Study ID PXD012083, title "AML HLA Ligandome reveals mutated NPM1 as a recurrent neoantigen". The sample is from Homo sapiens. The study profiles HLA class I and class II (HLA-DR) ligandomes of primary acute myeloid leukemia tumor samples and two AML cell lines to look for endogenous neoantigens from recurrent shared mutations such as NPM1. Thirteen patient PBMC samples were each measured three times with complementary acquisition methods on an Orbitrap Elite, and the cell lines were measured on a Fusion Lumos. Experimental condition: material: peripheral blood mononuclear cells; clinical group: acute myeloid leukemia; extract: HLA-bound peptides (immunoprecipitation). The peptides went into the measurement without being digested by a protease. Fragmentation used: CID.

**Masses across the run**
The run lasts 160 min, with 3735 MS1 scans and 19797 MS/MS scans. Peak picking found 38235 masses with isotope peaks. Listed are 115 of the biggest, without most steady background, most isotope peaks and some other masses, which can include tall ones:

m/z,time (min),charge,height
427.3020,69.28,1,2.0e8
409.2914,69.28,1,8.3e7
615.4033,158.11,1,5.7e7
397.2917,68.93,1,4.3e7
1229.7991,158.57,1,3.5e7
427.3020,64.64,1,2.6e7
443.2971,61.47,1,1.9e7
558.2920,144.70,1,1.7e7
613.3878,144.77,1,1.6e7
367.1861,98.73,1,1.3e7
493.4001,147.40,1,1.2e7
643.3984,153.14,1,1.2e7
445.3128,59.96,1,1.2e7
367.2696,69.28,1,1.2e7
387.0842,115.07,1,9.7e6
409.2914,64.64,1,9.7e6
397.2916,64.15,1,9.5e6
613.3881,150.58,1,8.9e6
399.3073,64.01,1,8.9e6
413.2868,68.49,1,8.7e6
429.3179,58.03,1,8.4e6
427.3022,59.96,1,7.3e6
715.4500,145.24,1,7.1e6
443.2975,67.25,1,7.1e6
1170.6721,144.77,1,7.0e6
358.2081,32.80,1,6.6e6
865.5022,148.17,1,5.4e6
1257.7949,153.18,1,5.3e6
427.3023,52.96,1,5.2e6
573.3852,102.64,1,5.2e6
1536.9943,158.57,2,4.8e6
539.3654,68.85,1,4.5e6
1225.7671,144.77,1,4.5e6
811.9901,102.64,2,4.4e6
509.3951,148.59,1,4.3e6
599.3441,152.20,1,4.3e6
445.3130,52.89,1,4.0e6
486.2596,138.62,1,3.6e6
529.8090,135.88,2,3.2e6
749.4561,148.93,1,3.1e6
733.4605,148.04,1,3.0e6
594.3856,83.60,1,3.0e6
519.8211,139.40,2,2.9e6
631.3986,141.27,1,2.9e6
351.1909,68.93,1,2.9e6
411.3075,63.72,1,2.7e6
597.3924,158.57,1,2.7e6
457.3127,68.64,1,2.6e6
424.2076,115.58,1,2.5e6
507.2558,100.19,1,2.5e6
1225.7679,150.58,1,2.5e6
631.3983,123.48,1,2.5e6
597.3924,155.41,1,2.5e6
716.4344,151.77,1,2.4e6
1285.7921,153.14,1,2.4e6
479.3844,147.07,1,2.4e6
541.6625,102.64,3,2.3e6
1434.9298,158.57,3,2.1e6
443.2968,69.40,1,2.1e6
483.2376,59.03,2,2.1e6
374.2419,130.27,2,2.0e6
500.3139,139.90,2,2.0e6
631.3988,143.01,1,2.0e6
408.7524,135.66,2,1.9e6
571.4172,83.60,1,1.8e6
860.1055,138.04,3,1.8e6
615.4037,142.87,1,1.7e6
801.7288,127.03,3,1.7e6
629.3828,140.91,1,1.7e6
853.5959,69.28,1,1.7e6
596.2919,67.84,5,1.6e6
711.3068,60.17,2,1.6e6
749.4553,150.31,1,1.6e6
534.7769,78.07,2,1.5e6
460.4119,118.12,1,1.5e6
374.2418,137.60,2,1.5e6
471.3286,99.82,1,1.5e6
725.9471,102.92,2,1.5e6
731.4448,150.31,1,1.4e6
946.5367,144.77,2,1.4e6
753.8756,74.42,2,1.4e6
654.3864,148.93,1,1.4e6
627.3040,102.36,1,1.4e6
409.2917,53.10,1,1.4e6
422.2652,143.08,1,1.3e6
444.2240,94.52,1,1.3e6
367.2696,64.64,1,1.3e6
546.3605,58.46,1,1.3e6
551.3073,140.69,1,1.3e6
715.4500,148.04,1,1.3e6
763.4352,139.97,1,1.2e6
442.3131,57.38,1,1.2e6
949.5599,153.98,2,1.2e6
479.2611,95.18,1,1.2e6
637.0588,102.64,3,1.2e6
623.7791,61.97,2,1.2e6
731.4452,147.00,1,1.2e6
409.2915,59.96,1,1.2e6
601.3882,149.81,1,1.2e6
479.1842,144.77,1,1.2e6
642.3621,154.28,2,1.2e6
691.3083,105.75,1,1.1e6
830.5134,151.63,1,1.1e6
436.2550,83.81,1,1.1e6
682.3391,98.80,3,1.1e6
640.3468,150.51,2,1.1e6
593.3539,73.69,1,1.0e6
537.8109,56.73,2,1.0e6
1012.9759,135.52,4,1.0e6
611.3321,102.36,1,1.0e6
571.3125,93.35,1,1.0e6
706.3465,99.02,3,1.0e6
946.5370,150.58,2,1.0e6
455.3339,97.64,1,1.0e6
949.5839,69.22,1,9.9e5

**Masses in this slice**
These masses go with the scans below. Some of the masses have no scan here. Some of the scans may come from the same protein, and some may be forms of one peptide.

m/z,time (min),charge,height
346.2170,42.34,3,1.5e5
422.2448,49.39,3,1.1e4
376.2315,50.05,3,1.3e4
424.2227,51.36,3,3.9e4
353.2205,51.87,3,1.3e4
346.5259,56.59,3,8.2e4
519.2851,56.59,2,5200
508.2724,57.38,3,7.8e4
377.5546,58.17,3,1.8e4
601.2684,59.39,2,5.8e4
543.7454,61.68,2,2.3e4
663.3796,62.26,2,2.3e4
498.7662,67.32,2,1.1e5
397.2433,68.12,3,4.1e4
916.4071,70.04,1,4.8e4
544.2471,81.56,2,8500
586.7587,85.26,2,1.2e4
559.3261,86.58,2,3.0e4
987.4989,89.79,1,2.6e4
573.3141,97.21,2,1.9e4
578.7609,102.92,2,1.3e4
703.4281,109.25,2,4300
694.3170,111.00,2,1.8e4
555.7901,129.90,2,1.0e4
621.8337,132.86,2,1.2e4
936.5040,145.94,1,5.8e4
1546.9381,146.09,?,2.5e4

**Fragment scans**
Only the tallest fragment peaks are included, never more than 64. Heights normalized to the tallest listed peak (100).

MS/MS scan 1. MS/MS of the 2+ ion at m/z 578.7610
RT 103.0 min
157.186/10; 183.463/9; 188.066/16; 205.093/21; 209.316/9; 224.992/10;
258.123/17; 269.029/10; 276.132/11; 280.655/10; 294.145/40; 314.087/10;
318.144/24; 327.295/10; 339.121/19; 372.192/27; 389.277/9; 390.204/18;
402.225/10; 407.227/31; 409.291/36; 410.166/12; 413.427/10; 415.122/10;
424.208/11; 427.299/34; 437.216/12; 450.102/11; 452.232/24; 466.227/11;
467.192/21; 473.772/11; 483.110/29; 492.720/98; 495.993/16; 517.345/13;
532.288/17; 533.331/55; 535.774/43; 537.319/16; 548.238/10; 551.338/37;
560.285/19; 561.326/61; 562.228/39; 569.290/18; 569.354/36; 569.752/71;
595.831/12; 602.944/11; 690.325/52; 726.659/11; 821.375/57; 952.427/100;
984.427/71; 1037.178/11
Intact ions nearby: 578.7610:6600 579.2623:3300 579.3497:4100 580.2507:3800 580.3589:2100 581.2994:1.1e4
Fragment assignments:
205.09 y(1) +W
562.23 y(4) +PEM
690.33 y(5) +K
984.43 y(7) +YM
492.72 y(7)^2+
467.19 b(4)
821.38 b(7) +KPE
952.43 b(8) +M
318.14 b(3)-H2O
569.75 precursor-H2O^2+
Hits:
1) ATYMKPEMW | 99%
Protein: Eukaryotic translation initiation factor 3 subunit C-like protein (EIF3CL, B5ME19) (or a close relative)

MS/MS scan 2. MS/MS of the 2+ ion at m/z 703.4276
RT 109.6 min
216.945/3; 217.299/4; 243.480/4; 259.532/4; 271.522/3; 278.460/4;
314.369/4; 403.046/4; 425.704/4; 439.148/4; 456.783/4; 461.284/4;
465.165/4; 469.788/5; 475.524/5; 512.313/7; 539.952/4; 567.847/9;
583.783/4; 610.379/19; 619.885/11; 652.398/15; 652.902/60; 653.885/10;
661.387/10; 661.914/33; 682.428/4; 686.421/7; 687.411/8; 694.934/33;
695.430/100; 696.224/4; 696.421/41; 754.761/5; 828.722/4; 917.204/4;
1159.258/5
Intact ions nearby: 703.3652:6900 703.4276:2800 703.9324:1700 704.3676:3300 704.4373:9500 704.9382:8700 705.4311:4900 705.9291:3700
Fragment assignments: no assignments
Hits: no reliable match

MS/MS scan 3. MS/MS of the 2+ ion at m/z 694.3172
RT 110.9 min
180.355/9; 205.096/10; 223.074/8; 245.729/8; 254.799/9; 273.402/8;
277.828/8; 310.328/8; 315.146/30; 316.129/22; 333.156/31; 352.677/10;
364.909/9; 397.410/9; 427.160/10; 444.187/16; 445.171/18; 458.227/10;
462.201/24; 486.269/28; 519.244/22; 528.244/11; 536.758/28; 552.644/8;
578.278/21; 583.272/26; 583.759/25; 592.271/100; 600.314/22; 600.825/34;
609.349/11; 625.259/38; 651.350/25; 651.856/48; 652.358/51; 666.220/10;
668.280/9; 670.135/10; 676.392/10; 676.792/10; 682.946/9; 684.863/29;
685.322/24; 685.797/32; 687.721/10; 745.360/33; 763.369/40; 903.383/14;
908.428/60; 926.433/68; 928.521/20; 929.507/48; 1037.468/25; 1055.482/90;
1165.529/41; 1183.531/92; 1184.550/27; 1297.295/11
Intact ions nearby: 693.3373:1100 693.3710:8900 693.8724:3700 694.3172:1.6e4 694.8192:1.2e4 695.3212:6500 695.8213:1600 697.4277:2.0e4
Fragment assignments:
205.10 y(1) +W
333.16 y(2) +Q
462.20 y(3) +E
625.26 y(4) +Y
486.27 b(4)
600.31 b(5) +N
763.37 b(6) +Y
926.43 b(7) +Y
1055.48 b(8) +E
528.24 b(8)^2+
1183.53 b(9) +Q
592.27 b(9)^2+
315.15 y(2)-H2O
316.13 y(2)-NH3
444.19 y(3)-H2O
445.17 y(3)-NH3
583.27 b(5)-NH3
745.36 b(6)-H2O
908.43 b(7)-H2O
1037.47 b(8)-H2O
519.24 b(8)-H2O^2+
1165.53 b(9)-H2O
583.76 b(9)-NH3^2+
685.32 precursor-H2O^2+
685.80 precursor-NH3^2+
Hits:
1) ESLRNYYEQW | 99%
Protein: Heterogeneous nuclear ribonucleoproteins A2/B1 (HNRNPA2B1, P22626)

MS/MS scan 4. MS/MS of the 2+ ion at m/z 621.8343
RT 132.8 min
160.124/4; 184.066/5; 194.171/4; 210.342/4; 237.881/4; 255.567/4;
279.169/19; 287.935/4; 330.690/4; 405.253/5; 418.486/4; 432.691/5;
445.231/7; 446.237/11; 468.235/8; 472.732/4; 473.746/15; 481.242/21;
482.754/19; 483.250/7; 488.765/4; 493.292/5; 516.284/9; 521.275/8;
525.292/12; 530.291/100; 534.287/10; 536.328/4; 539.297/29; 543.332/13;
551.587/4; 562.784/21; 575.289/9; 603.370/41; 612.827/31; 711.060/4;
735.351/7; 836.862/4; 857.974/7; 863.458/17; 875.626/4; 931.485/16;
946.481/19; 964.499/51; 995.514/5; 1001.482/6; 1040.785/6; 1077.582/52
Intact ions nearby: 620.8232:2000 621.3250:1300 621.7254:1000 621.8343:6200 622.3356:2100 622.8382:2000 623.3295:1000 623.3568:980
Fragment assignments:
279.17 y(2) +LF
1001.48 y(8)
405.25 b(3) +KLY
534.29 b(4) +E
863.46 b(7) +SEL
964.50 b(8) +T
482.75 b(8)^2+
1077.58 b(9) +L
539.30 b(9)^2+
516.28 b(4)-H2O
946.48 b(8)-H2O
473.75 b(8)-H2O^2+
530.29 b(9)-H2O^2+
612.83 precursor-H2O^2+
Hits:
1) KLYESELTLF | 99%
Protein: General transcription factor II-I repeat domain-containing protein 2A (GTF2IRD2, Q86UP8) (or a close relative)

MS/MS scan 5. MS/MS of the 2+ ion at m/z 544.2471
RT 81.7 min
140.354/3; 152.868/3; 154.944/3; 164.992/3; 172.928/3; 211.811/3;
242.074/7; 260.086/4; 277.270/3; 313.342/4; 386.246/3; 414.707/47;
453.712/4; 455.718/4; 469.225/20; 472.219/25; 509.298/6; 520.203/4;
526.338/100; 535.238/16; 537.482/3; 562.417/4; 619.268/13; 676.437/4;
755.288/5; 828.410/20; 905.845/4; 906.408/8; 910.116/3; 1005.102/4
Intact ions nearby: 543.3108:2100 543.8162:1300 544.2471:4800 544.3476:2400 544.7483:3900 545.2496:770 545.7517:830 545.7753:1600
Fragment assignments:
469.23 y(3) +RMY
828.41 y(6) +PYV
414.71 y(6)^2+
472.22 y(7)^2+ +D
260.09 b(3) +GSD
520.20 b(5) +PY
619.27 b(6) +V
906.41 b(8) +RM
453.71 b(8)^2+
242.07 b(3)-H2O
535.24 precursor-H2O^2+
Hits:
1) GSDPYVRMY | 99%
Protein: Extended synaptotagmin-2 (ESYT2, A0FGR8)

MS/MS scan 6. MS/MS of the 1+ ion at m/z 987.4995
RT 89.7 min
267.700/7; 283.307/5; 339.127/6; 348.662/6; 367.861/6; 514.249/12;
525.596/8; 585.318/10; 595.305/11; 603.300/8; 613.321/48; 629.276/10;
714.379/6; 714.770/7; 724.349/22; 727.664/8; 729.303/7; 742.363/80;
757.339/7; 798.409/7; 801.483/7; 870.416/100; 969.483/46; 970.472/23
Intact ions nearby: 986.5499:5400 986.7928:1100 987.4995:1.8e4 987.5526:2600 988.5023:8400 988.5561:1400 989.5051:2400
Fragment assignments:
514.25 b(5)
613.32 b(6) +V
742.36 b(7) +E
870.42 b(8) +Q
595.31 b(6)-H2O
724.35 b(7)-H2O
969.48 precursor-H2O
970.47 precursor-NH3
Hits:
1) DLAVDVEQV | 60%
2) ALAEEVEQV | 25%

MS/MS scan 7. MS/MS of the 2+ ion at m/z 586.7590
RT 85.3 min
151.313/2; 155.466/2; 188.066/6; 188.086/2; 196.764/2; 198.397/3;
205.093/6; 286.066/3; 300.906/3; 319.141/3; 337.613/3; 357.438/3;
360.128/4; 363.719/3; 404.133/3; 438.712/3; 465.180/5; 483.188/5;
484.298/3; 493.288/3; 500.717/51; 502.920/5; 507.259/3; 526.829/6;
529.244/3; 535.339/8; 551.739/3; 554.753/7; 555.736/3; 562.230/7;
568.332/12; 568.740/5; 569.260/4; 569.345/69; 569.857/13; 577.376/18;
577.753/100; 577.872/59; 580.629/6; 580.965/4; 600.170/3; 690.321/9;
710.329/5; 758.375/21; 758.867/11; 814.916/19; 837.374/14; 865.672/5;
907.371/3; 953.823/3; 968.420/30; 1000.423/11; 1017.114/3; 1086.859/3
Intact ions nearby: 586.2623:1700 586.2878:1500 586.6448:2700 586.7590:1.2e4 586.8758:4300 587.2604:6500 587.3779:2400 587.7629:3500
Relative to scan 1, the neutral mass is about 16.00 Da heavier. Recurring here: that scan's y(4) and y(5). Shifted by that mass, divided by the ion's charge: that scan's b(4) to 483.19, b(7) to 837.37, b(8) to 968.42, y(7) to 1000.42, y(7)^2+ to 500.72.
Fragment assignments:
465.18 y(3) +EMW
562.23 y(4) +P
690.32 y(5) +K
1000.42 y(7) +YM[+15.9949]
500.72 y(7)^2+
483.19 b(4)
837.37 b(7) +KPE
968.42 b(8) +M
577.75 precursor-H2O^2+
Hits:
1) ATYM[+15.9949]KPEMW | 99%
Protein: Eukaryotic translation initiation factor 3 subunit C-like protein (EIF3CL, B5ME19) (or a close relative)

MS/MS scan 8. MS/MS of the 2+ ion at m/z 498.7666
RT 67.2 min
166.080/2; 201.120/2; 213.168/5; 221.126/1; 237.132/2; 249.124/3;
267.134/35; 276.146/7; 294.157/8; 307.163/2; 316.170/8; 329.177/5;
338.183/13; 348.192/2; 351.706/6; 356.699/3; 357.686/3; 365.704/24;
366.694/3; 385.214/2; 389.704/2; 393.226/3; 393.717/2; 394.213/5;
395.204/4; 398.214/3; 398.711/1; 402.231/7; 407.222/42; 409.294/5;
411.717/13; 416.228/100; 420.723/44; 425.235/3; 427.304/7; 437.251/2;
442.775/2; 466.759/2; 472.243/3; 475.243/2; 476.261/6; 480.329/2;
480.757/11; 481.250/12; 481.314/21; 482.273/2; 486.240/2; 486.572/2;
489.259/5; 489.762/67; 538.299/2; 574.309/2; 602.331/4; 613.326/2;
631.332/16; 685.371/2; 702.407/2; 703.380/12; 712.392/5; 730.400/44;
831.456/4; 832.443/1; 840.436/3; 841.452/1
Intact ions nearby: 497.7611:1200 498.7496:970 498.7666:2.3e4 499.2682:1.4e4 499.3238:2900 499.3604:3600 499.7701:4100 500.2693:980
Fragment assignments:
267.13 y(2) +TF
602.33 y(5) +VHV
703.38 y(6) +T
840.44 y(7) +H
420.72 y(7)^2+
294.16 b(3) +GVH
395.20 b(4) +T
631.33 b(6) +VH
316.17 b(6)^2+
730.40 b(7) +V
365.70 b(7)^2+
831.46 b(8) +T
416.23 b(8)^2+
249.12 y(2)-H2O
348.19 y(3)-H2O
685.37 y(6)-H2O
411.72 y(7)-H2O^2+
276.15 b(3)-H2O
476.26 b(5)-H2O
613.33 b(6)-H2O
307.16 b(6)-H2O^2+
712.39 b(7)-H2O
356.70 b(7)-H2O^2+
407.22 b(8)-H2O^2+
702.41 a(7)
489.76 precursor-H2O^2+
338.18 int(VHT)
437.25 int(VHTV)
475.24 int(HTVH)
Hits:
1) GVHTVHVTF | 99%
Protein: Filamin-A (FLNA, P21333)

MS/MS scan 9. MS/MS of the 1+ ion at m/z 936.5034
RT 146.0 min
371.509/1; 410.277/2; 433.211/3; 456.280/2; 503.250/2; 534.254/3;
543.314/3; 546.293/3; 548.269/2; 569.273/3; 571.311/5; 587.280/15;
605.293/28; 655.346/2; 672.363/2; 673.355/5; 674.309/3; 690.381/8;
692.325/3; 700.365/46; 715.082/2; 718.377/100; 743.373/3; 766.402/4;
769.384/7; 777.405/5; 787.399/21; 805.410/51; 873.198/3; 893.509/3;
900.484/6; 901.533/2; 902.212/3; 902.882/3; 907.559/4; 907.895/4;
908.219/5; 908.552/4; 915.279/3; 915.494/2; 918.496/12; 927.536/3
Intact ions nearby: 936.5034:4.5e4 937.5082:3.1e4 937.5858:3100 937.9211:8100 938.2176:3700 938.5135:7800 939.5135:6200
Fragment assignments:
766.40 y(7)
433.21 b(4)
534.25 b(5) +T
605.29 b(6) +A
718.38 b(7) +I
805.41 b(8) +S
587.28 b(6)-H2O
700.37 b(7)-H2O
787.40 b(8)-H2O
690.38 a(7)
918.50 precursor-H2O
Hits:
1) GLFDTAISL | 99%
Protein: Nuclear pore complex protein Nup160 (NUP160, Q12769)

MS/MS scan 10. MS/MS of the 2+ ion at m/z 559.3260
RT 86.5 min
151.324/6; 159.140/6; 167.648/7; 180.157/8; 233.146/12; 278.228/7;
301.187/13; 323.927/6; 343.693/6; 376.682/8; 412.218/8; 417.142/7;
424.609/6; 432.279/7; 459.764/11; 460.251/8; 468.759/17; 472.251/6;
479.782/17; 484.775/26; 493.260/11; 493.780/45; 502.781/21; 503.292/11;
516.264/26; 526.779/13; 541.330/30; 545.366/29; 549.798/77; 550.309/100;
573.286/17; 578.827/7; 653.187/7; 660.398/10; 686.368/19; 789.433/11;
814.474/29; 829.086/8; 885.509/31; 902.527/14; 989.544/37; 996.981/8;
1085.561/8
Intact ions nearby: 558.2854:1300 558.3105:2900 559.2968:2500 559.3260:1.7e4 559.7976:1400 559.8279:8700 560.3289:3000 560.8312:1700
Fragment assignments:
233.15 y(2) +TL
432.28 y(4) +KA
545.37 y(5) +L
660.40 y(6) +D
789.43 y(7) +E
902.53 y(8) +L
989.54 y(9) +S
573.29 b(5)
686.37 b(6) +L
343.69 b(6)^2+
814.47 b(7) +K
885.51 b(8) +A
493.78 b(9)^2+ +T
484.78 b(9)-H2O^2+
301.19 int(KAT)
Hits:
1) KSLEDLKATL | 99%
Protein: CAP-Gly domain-containing linker protein 2 (CLIP2, Q9UDT6)

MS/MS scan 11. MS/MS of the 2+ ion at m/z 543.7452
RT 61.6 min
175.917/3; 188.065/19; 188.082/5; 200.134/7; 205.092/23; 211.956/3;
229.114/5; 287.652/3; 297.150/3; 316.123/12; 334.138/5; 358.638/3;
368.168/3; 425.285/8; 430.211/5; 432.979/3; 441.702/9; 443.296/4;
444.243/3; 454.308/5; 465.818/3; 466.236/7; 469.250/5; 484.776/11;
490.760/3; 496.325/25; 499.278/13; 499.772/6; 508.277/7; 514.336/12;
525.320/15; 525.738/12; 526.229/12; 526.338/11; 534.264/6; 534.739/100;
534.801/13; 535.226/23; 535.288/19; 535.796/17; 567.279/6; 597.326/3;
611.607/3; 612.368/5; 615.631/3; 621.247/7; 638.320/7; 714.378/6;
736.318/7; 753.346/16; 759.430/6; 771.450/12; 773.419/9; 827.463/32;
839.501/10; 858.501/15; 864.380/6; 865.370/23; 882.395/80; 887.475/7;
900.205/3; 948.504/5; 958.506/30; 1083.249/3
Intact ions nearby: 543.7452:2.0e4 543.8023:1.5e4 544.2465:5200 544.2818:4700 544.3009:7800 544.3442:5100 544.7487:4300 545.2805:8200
Fragment assignments:
205.09 y(1) +W
334.14 y(2) +E
621.25 y(5) +TAD
466.24 b(4)
567.28 b(5) +T
638.32 b(6) +A
753.35 b(7) +D
882.40 b(8) +E
441.70 b(8)^2+
316.12 y(2)-H2O
736.32 b(7)-NH3
368.17 b(7)-H2O^2+
864.38 b(8)-H2O
865.37 b(8)-NH3
534.74 precursor-H2O^2+
535.23 precursor-NH3^2+
Hits:
1) QTHVTADEW | 99%
Protein: T-cell surface protein tactile (CD96, P40200)

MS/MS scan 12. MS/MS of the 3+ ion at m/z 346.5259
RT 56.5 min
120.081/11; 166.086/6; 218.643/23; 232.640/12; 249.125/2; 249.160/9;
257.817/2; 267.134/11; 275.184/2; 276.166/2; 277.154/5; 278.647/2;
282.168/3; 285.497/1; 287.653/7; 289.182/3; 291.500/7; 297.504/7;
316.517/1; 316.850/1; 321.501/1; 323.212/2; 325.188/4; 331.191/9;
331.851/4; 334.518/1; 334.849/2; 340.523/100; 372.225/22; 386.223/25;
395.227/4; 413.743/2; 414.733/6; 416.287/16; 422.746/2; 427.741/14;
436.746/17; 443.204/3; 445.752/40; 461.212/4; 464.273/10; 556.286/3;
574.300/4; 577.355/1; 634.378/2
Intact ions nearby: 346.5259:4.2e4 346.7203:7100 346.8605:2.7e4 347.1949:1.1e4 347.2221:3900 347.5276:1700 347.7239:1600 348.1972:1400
Fragment assignments:
166.09 y(1) +F
267.13 y(2) +T
461.21 y(4) +GH
574.30 y(5) +L
287.65 y(5)^2+
464.27 b(4)
232.64 b(4)^2+
577.36 b(5) +L
289.18 b(5)^2+
634.38 b(6) +G
386.22 b(7)^2+ +H
436.75 b(8)^2+ +T
249.13 y(2)-H2O
443.20 y(4)-H2O
556.29 y(5)-H2O
278.65 y(5)-H2O^2+
427.74 b(8)-H2O^2+
340.52 precursor-H2O^3+
120.08 imm F
Hits:
1) GRLHLGHTF | 99%
Protein: Leucine--tRNA ligase, cytoplasmic (LARS1, Q9P2J5)

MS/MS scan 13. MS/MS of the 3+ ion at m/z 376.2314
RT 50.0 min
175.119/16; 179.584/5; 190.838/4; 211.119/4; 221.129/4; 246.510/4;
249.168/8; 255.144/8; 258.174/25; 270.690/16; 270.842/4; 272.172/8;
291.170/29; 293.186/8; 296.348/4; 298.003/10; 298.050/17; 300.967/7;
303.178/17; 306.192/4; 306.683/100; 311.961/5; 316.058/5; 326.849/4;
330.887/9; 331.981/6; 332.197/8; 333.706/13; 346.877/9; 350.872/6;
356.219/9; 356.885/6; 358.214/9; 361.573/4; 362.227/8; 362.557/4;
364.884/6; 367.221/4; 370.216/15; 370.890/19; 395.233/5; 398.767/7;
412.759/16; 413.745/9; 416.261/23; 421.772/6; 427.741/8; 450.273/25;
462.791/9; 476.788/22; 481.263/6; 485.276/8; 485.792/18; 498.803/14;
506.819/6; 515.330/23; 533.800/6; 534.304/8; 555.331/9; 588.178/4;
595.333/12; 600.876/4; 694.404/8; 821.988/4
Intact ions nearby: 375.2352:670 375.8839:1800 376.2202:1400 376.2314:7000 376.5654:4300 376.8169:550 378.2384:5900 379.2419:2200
Fragment assignments:
175.12 y(1) +R
303.18 y(2) +Q
416.26 y(3) +L
515.33 y(4) +V
450.27 y(7)^2+ +LRD
249.17 b(4)^2+
306.68 b(5)^2+ +D
356.22 b(6)^2+ +V
412.76 b(7)^2+ +L
476.79 b(8)^2+ +Q
211.12 b(2)-NH3
595.33 b(5)-NH3
694.40 b(6)-NH3
Hits:
1) ARLRDVLQR | 99%
Protein: Zinc finger CCCH-type antiviral protein 1-like (ZC3HAV1L, Q96H79)

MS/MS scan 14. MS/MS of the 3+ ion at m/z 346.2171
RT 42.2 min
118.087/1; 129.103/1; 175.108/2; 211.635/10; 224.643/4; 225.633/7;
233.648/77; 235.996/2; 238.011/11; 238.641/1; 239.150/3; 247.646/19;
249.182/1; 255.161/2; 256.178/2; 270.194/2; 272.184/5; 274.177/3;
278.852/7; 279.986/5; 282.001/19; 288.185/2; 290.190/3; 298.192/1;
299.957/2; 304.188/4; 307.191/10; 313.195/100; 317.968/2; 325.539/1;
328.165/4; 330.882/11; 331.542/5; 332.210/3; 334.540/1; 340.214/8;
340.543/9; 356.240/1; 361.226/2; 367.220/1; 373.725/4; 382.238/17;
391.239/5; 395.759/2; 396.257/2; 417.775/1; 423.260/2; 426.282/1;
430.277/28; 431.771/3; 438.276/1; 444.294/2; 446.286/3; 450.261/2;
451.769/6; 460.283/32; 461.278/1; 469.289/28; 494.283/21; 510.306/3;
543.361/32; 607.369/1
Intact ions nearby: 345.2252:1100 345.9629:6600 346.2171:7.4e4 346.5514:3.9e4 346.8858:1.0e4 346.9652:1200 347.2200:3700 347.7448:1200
Fragment assignments:
118.09 y(1) +V
175.11 y(2) +G
274.18 y(3) +V
430.28 y(4) +R
543.36 y(5) +I
272.18 y(5)^2+
391.24 y(7)^2+ +TH
469.29 y(8)^2+ +R
313.20 y(8)^3+
256.18 b(2) +VR
494.28 b(4) +TH
247.65 b(4)^2+
607.37 b(5) +I
304.19 b(5)^2+
382.24 b(6)^2+ +R
431.77 b(7)^2+ +V
460.28 b(8)^2+ +G
239.15 b(2)-NH3
238.64 b(4)-H2O^2+
373.73 b(6)-NH3^2+
423.26 b(7)-NH3^2+
451.77 b(8)-NH3^2+
340.21 precursor-H2O^3+
340.54 precursor-NH3^3+
270.19 int(IR)
426.28 int(IRVG)
Hits:
1) VRTHIRVGV | 99%
Protein: Guanine nucleotide-binding protein-like 3-like protein (GNL3L, Q9NVN8)

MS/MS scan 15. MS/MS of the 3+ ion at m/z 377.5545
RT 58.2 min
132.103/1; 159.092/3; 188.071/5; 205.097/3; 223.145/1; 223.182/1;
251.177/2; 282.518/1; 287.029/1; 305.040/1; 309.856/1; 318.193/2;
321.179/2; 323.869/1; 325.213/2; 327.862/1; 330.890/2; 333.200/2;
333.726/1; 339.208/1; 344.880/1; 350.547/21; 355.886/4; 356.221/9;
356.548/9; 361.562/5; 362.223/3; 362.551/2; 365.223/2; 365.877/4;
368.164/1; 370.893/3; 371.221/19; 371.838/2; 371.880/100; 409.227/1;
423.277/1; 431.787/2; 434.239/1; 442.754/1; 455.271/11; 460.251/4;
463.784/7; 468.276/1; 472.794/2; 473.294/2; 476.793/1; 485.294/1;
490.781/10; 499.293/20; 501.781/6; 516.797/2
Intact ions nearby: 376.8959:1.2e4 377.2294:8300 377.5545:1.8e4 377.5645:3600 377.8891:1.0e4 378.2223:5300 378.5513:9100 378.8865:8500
Fragment assignments:
205.10 y(1) +W
409.23 y(6)^2+
501.78 y(8)^2+ +GK
333.73 b(6)^2+
463.78 b(8)^2+ +IM[+15.9949]
325.21 b(6)-NH3^2+
455.27 b(8)-NH3^2+
356.22 precursor-CH4SO^3+
371.88 precursor-NH3^3+
159.09 imm W
Hits:
1) KGKPVRIM[+15.9949]W | 90%
Protein: Polyadenylate-binding protein 1 (PABPC1, P11940) (or a close relative)

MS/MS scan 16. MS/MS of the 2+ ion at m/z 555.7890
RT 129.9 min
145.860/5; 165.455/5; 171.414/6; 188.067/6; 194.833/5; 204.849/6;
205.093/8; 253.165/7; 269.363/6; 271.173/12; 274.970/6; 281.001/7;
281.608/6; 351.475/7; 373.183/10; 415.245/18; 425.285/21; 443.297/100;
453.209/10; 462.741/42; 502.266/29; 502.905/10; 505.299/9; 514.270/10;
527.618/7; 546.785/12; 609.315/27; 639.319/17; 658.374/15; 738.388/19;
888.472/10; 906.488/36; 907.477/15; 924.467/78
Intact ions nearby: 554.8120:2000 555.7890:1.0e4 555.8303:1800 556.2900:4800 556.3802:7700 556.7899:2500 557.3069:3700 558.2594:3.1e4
Fragment assignments:
205.09 y(1) +W
502.27 y(4) +PSL
639.32 y(5) +H
738.39 y(6) +V
924.47 y(7) +W
462.74 y(7)^2+
373.18 b(3) +SVW
609.32 b(5) +VH
906.49 b(8) +PSL
888.47 b(8)-H2O
546.79 precursor-H2O^2+
Hits:
1) SVWVHPSLW | 99%
Protein: Stabilin-1 (STAB1, Q9NY15)

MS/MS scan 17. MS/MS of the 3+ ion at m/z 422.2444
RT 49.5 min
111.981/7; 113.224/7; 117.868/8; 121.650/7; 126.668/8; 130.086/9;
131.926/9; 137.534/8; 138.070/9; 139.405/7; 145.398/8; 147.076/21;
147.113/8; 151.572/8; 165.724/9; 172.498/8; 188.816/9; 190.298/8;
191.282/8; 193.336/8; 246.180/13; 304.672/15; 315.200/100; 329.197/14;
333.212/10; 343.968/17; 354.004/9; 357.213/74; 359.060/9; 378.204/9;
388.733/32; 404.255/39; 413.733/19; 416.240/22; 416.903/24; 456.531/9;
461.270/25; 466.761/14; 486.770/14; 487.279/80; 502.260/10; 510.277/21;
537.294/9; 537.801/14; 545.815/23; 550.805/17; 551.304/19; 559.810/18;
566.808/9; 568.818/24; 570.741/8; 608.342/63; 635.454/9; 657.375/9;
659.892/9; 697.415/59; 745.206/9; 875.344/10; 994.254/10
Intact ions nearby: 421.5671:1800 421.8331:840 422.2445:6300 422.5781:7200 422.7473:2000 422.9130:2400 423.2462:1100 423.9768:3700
Fragment assignments:
147.11 y(1) +K
246.18 y(2) +V
333.21 y(3) +S
461.27 y(4) +Q
608.34 y(5) +F
304.67 y(5)^2+
416.24 b(3) +MRK
487.28 b(4) +A
657.38 b(6) +GI
329.20 b(6)^2+
466.76 b(8)^2+ +FQ
510.28 b(9)^2+ +S
559.81 b(10)^2+ +V
130.09 y(1)-NH3
315.20 y(3)-H2O
550.81 b(10)-H2O^2+
551.30 b(10)-NH3^2+
Hits:
1) MRKAGIFQSVK | 99%
Protein: Cytochrome c oxidase subunit 6C (COX6C, P09669)

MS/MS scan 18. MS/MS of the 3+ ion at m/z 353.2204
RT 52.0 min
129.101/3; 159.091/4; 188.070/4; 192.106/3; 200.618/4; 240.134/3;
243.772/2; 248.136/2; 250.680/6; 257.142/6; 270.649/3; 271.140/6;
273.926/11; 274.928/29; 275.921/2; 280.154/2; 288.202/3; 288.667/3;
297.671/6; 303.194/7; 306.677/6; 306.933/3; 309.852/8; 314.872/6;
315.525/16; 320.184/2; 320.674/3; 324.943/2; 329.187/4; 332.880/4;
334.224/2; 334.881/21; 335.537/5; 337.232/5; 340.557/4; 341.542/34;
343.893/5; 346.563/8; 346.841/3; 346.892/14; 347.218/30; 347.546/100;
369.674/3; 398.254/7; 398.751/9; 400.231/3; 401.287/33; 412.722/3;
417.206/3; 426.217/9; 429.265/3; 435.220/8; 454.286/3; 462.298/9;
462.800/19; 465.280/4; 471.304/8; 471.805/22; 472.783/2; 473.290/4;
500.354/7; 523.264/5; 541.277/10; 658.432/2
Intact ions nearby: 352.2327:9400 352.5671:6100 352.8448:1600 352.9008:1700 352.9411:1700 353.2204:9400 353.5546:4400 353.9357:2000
Fragment assignments:
288.20 y(2) +RL
401.29 y(3) +L
500.35 y(4) +V
250.68 y(4)^2+
658.43 y(6) +GT
465.28 y(8)^2+ +RD
400.23 b(3) +KRD
200.62 b(3)^2+
329.19 b(6)^2+ +GTV
192.11 b(3)-NH3^2+
541.28 b(5)-NH3
270.65 b(5)-H2O^2+
271.14 b(5)-NH3^2+
320.18 b(6)-H2O^2+
320.67 b(6)-NH3^2+
347.22 precursor-H2O^3+
347.55 precursor-NH3^3+
Hits:
1) KRDGTVLRL | 98%
Protein: Protein N-lysine methyltransferase METTL21D (VCPKMT, Q9H867)

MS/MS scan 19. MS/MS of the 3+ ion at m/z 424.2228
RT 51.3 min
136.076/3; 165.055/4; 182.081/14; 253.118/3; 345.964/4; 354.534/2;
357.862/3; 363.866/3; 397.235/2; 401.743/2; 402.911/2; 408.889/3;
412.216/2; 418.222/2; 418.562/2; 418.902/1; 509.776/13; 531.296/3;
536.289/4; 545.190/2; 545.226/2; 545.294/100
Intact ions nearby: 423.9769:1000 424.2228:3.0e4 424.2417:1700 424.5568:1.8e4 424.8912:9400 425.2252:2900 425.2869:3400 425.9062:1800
Fragment assignments:
182.08 y(1) +Y
253.12 y(2) +A
401.74 b(6)^2+
509.78 b(8)^2+ +SE
545.29 b(9)^2+ +A
536.29 b(9)-H2O^2+
418.22 precursor-H2O^3+
136.08 imm Y
Hits:
1) RRKDFVSEAY | 90%
Protein: Cytoplasmic FMR1-interacting protein 1 (CYFIP1, Q7L576) (or a close relative)

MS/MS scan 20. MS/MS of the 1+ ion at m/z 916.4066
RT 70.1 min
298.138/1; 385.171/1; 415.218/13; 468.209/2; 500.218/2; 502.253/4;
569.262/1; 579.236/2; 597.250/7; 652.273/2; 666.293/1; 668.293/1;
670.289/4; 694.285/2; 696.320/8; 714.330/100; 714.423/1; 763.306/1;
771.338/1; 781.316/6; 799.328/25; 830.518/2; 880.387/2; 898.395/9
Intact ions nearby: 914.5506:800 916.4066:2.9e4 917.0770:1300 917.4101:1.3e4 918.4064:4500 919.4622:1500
Fragment assignments:
415.22 y(4)
502.25 y(5) +S
714.33 y(7) +PD
670.29 b(7)
799.33 b(8) +E
696.32 y(7)-H2O
652.27 b(7)-H2O
781.32 b(8)-H2O
771.34 a(8)
898.40 precursor-H2O
298.14 int(PAE)
385.17 int(SPAE)
468.21 int(PDSPA)
597.25 int(PDSPAE)
Hits:
1) AMPDSPAEV | 99%
Protein: Protein CBFA2T3 (CBFA2T3, O75081)

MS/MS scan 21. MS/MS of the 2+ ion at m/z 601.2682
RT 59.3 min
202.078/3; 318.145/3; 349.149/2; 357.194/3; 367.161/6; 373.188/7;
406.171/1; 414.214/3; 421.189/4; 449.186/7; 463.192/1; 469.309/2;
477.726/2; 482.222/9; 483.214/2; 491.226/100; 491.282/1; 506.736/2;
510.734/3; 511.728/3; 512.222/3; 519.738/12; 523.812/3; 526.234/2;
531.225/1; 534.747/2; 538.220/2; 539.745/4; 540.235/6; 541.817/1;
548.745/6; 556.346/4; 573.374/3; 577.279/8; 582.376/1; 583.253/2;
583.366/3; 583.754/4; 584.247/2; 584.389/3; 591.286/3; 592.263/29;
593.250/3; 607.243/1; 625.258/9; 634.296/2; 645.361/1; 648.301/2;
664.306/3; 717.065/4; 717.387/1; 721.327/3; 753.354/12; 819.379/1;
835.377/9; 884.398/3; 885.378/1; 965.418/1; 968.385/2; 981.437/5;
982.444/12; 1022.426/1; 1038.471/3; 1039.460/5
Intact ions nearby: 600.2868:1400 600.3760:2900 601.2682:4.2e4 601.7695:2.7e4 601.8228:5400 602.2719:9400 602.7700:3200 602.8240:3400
Fragment assignments:
367.16 y(4)
538.22 y(6) +GN
625.26 y(7) +S
753.35 y(8) +K
884.40 y(9) +M
981.44 y(10) +P
491.23 y(10)^2+
1038.47 y(11) +G
519.74 y(11)^2+
318.15 b(3) +YGP
449.19 b(4) +M
577.28 b(5) +K
664.31 b(6) +S
721.33 b(7) +G
835.38 b(8) +N
982.44 b(9) +F
1039.46 b(10) +G
548.75 b(11)^2+ +G
349.15 y(4)-H2O
463.19 y(5)-H2O
607.24 y(7)-H2O
482.22 y(10)-H2O^2+
510.73 y(11)-H2O^2+
965.42 b(9)-NH3
483.21 b(9)-NH3^2+
511.73 b(10)-NH3^2+
539.75 b(11)-H2O^2+
540.24 b(11)-NH3^2+
421.19 a(4)
592.26 precursor-H2O^2+
357.19 int(PMK)
406.17 int(SGNF)
414.21 int(GPMK)
Hits:
1) YGPMKSGNFGGS | 99%
Protein: Heterogeneous nuclear ribonucleoproteins A2/B1 (HNRNPA2B1, P22626)

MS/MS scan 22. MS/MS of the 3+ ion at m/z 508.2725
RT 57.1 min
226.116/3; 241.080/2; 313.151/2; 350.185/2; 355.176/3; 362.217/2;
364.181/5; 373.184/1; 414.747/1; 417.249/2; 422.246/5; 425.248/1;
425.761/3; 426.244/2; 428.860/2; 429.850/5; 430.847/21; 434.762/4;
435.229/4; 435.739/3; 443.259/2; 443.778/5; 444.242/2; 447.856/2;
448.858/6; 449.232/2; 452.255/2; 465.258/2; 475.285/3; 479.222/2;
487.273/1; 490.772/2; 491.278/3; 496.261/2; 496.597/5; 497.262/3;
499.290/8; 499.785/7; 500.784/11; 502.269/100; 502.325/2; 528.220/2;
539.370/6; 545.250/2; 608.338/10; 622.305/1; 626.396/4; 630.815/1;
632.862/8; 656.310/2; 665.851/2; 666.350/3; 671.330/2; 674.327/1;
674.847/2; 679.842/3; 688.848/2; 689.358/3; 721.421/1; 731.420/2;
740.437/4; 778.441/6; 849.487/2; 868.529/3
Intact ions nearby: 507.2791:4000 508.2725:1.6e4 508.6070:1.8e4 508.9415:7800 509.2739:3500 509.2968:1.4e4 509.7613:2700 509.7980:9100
Relative to scan 17, this peptide measures about 258.08 Da heavier. The peaks in common include that scan's y(5). Shifted by that mass, divided by the ion's charge: scan 17's b(3) to 674.33 (b(5) here), b(10)^2+ to 688.85 (b(12)^2+ here).
Fragment assignments:
608.34 y(5)
721.42 y(6) +I
778.44 y(7) +G
849.49 y(8) +A
425.25 y(8)^2+
632.86 y(11)^2+ +MRK
422.25 y(11)^3+
465.26 y(12)^3+ +E
674.33 b(5)
373.18 b(6)^2+ +A
688.85 b(12)^2+
443.26 y(4)-H2O
444.24 y(4)-NH3
241.08 b(2)-H2O
528.22 b(4)-H2O
656.31 b(5)-H2O
364.18 b(6)-H2O^2+
449.23 b(8)-H2O^2+
679.84 b(12)-H2O^2+
502.27 precursor-H2O^3+
Hits:
1) EEMRKAGIFQSVK | 99%
Protein: Cytochrome c oxidase subunit 6C (COX6C, P09669)

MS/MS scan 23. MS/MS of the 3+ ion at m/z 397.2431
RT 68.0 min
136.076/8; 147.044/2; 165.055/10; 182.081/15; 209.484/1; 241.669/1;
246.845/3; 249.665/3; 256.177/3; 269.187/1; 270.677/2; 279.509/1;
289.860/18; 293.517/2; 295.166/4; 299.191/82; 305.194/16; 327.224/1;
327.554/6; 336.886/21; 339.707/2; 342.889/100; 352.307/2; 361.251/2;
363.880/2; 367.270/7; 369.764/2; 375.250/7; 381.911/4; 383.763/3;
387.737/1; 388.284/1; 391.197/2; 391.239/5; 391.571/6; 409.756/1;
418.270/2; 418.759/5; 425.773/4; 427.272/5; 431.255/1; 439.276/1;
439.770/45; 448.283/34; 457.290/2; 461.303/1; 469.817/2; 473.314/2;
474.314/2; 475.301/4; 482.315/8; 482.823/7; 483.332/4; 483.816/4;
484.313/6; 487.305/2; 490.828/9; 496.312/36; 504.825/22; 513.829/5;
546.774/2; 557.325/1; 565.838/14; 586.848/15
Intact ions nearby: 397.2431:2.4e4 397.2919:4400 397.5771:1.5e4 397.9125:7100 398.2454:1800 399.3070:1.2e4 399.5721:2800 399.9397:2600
Fragment assignments:
182.08 y(1) +Y
295.17 y(2) +L
270.68 b(4)^2+
327.22 b(5)^2+ +L
383.76 b(6)^2+ +I
448.28 b(7)^2+ +E
504.83 b(8)^2+ +L
375.25 b(6)-NH3^2+
439.28 b(7)-H2O^2+
439.77 b(7)-NH3^2+
496.31 b(8)-NH3^2+
391.24 precursor-H2O^3+
391.57 precursor-NH3^3+
136.08 imm Y
Hits:
1) RARRLIELY | 98%
Protein: Transaldolase (TALDO1, P37837)

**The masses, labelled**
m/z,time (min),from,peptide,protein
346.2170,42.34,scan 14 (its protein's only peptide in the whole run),VRTHIRVGV,GNL3L (rests on one peptide)
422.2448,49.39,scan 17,MRKAGIFQSVK,COX6C
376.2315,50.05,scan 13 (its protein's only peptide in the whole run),ARLRDVLQR,ZC3HAV1L (rests on one peptide)
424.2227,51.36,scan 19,RRKDFVSEAY,CYFIP1 (or a close relative)
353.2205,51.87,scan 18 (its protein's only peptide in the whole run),KRDGTVLRL,VCPKMT (rests on one peptide)
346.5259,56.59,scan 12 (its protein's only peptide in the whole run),GRLHLGHTF,LARS1 (rests on one peptide)
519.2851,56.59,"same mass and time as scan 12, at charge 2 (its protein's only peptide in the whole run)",GRLHLGHTF,LARS1 (rests on one peptide)
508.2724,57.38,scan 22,EEMRKAGIFQSVK,COX6C
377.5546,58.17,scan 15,KGKPVRIM[+15.9949]W,PABPC1 (or a close relative)
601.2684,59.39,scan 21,YGPMKSGNFGGS,HNRNPA2B1
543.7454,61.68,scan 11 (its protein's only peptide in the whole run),QTHVTADEW,CD96 (rests on one peptide)
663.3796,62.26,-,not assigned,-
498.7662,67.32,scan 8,GVHTVHVTF,FLNA
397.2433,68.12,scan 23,RARRLIELY,TALDO1
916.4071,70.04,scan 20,AMPDSPAEV,CBFA2T3
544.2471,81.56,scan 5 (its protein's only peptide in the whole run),GSDPYVRMY,ESYT2 (rests on one peptide)
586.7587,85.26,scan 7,ATYM[+15.9949]KPEMW,EIF3CL (or a close relative)
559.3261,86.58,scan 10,KSLEDLKATL,CLIP2
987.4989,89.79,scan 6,DLAVDVEQV (uncertain),-
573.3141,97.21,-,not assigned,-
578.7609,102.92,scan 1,ATYMKPEMW,EIF3CL (or a close relative)
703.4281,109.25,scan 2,not assigned,-
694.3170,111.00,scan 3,ESLRNYYEQW,HNRNPA2B1
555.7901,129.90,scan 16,SVWVHPSLW,STAB1
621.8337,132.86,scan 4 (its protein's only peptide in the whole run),KLYESELTLF,GTF2IRD2 (or a close relative) (rests on one peptide)
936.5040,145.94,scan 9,GLFDTAISL,NUP160
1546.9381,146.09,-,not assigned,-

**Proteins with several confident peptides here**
- Scans 3 and 21: 2 peptides of Heterogeneous nuclear ribonucleoproteins A2/B1 (HNRNPA2B1, P22626). These scans cover residues 35-44 and 313-324 of its 353 residues.
- Scans 17 and 22: 2 peptides of Cytochrome c oxidase subunit 6C (COX6C, P09669). These scans cover residues 63-75 of its 75 residues.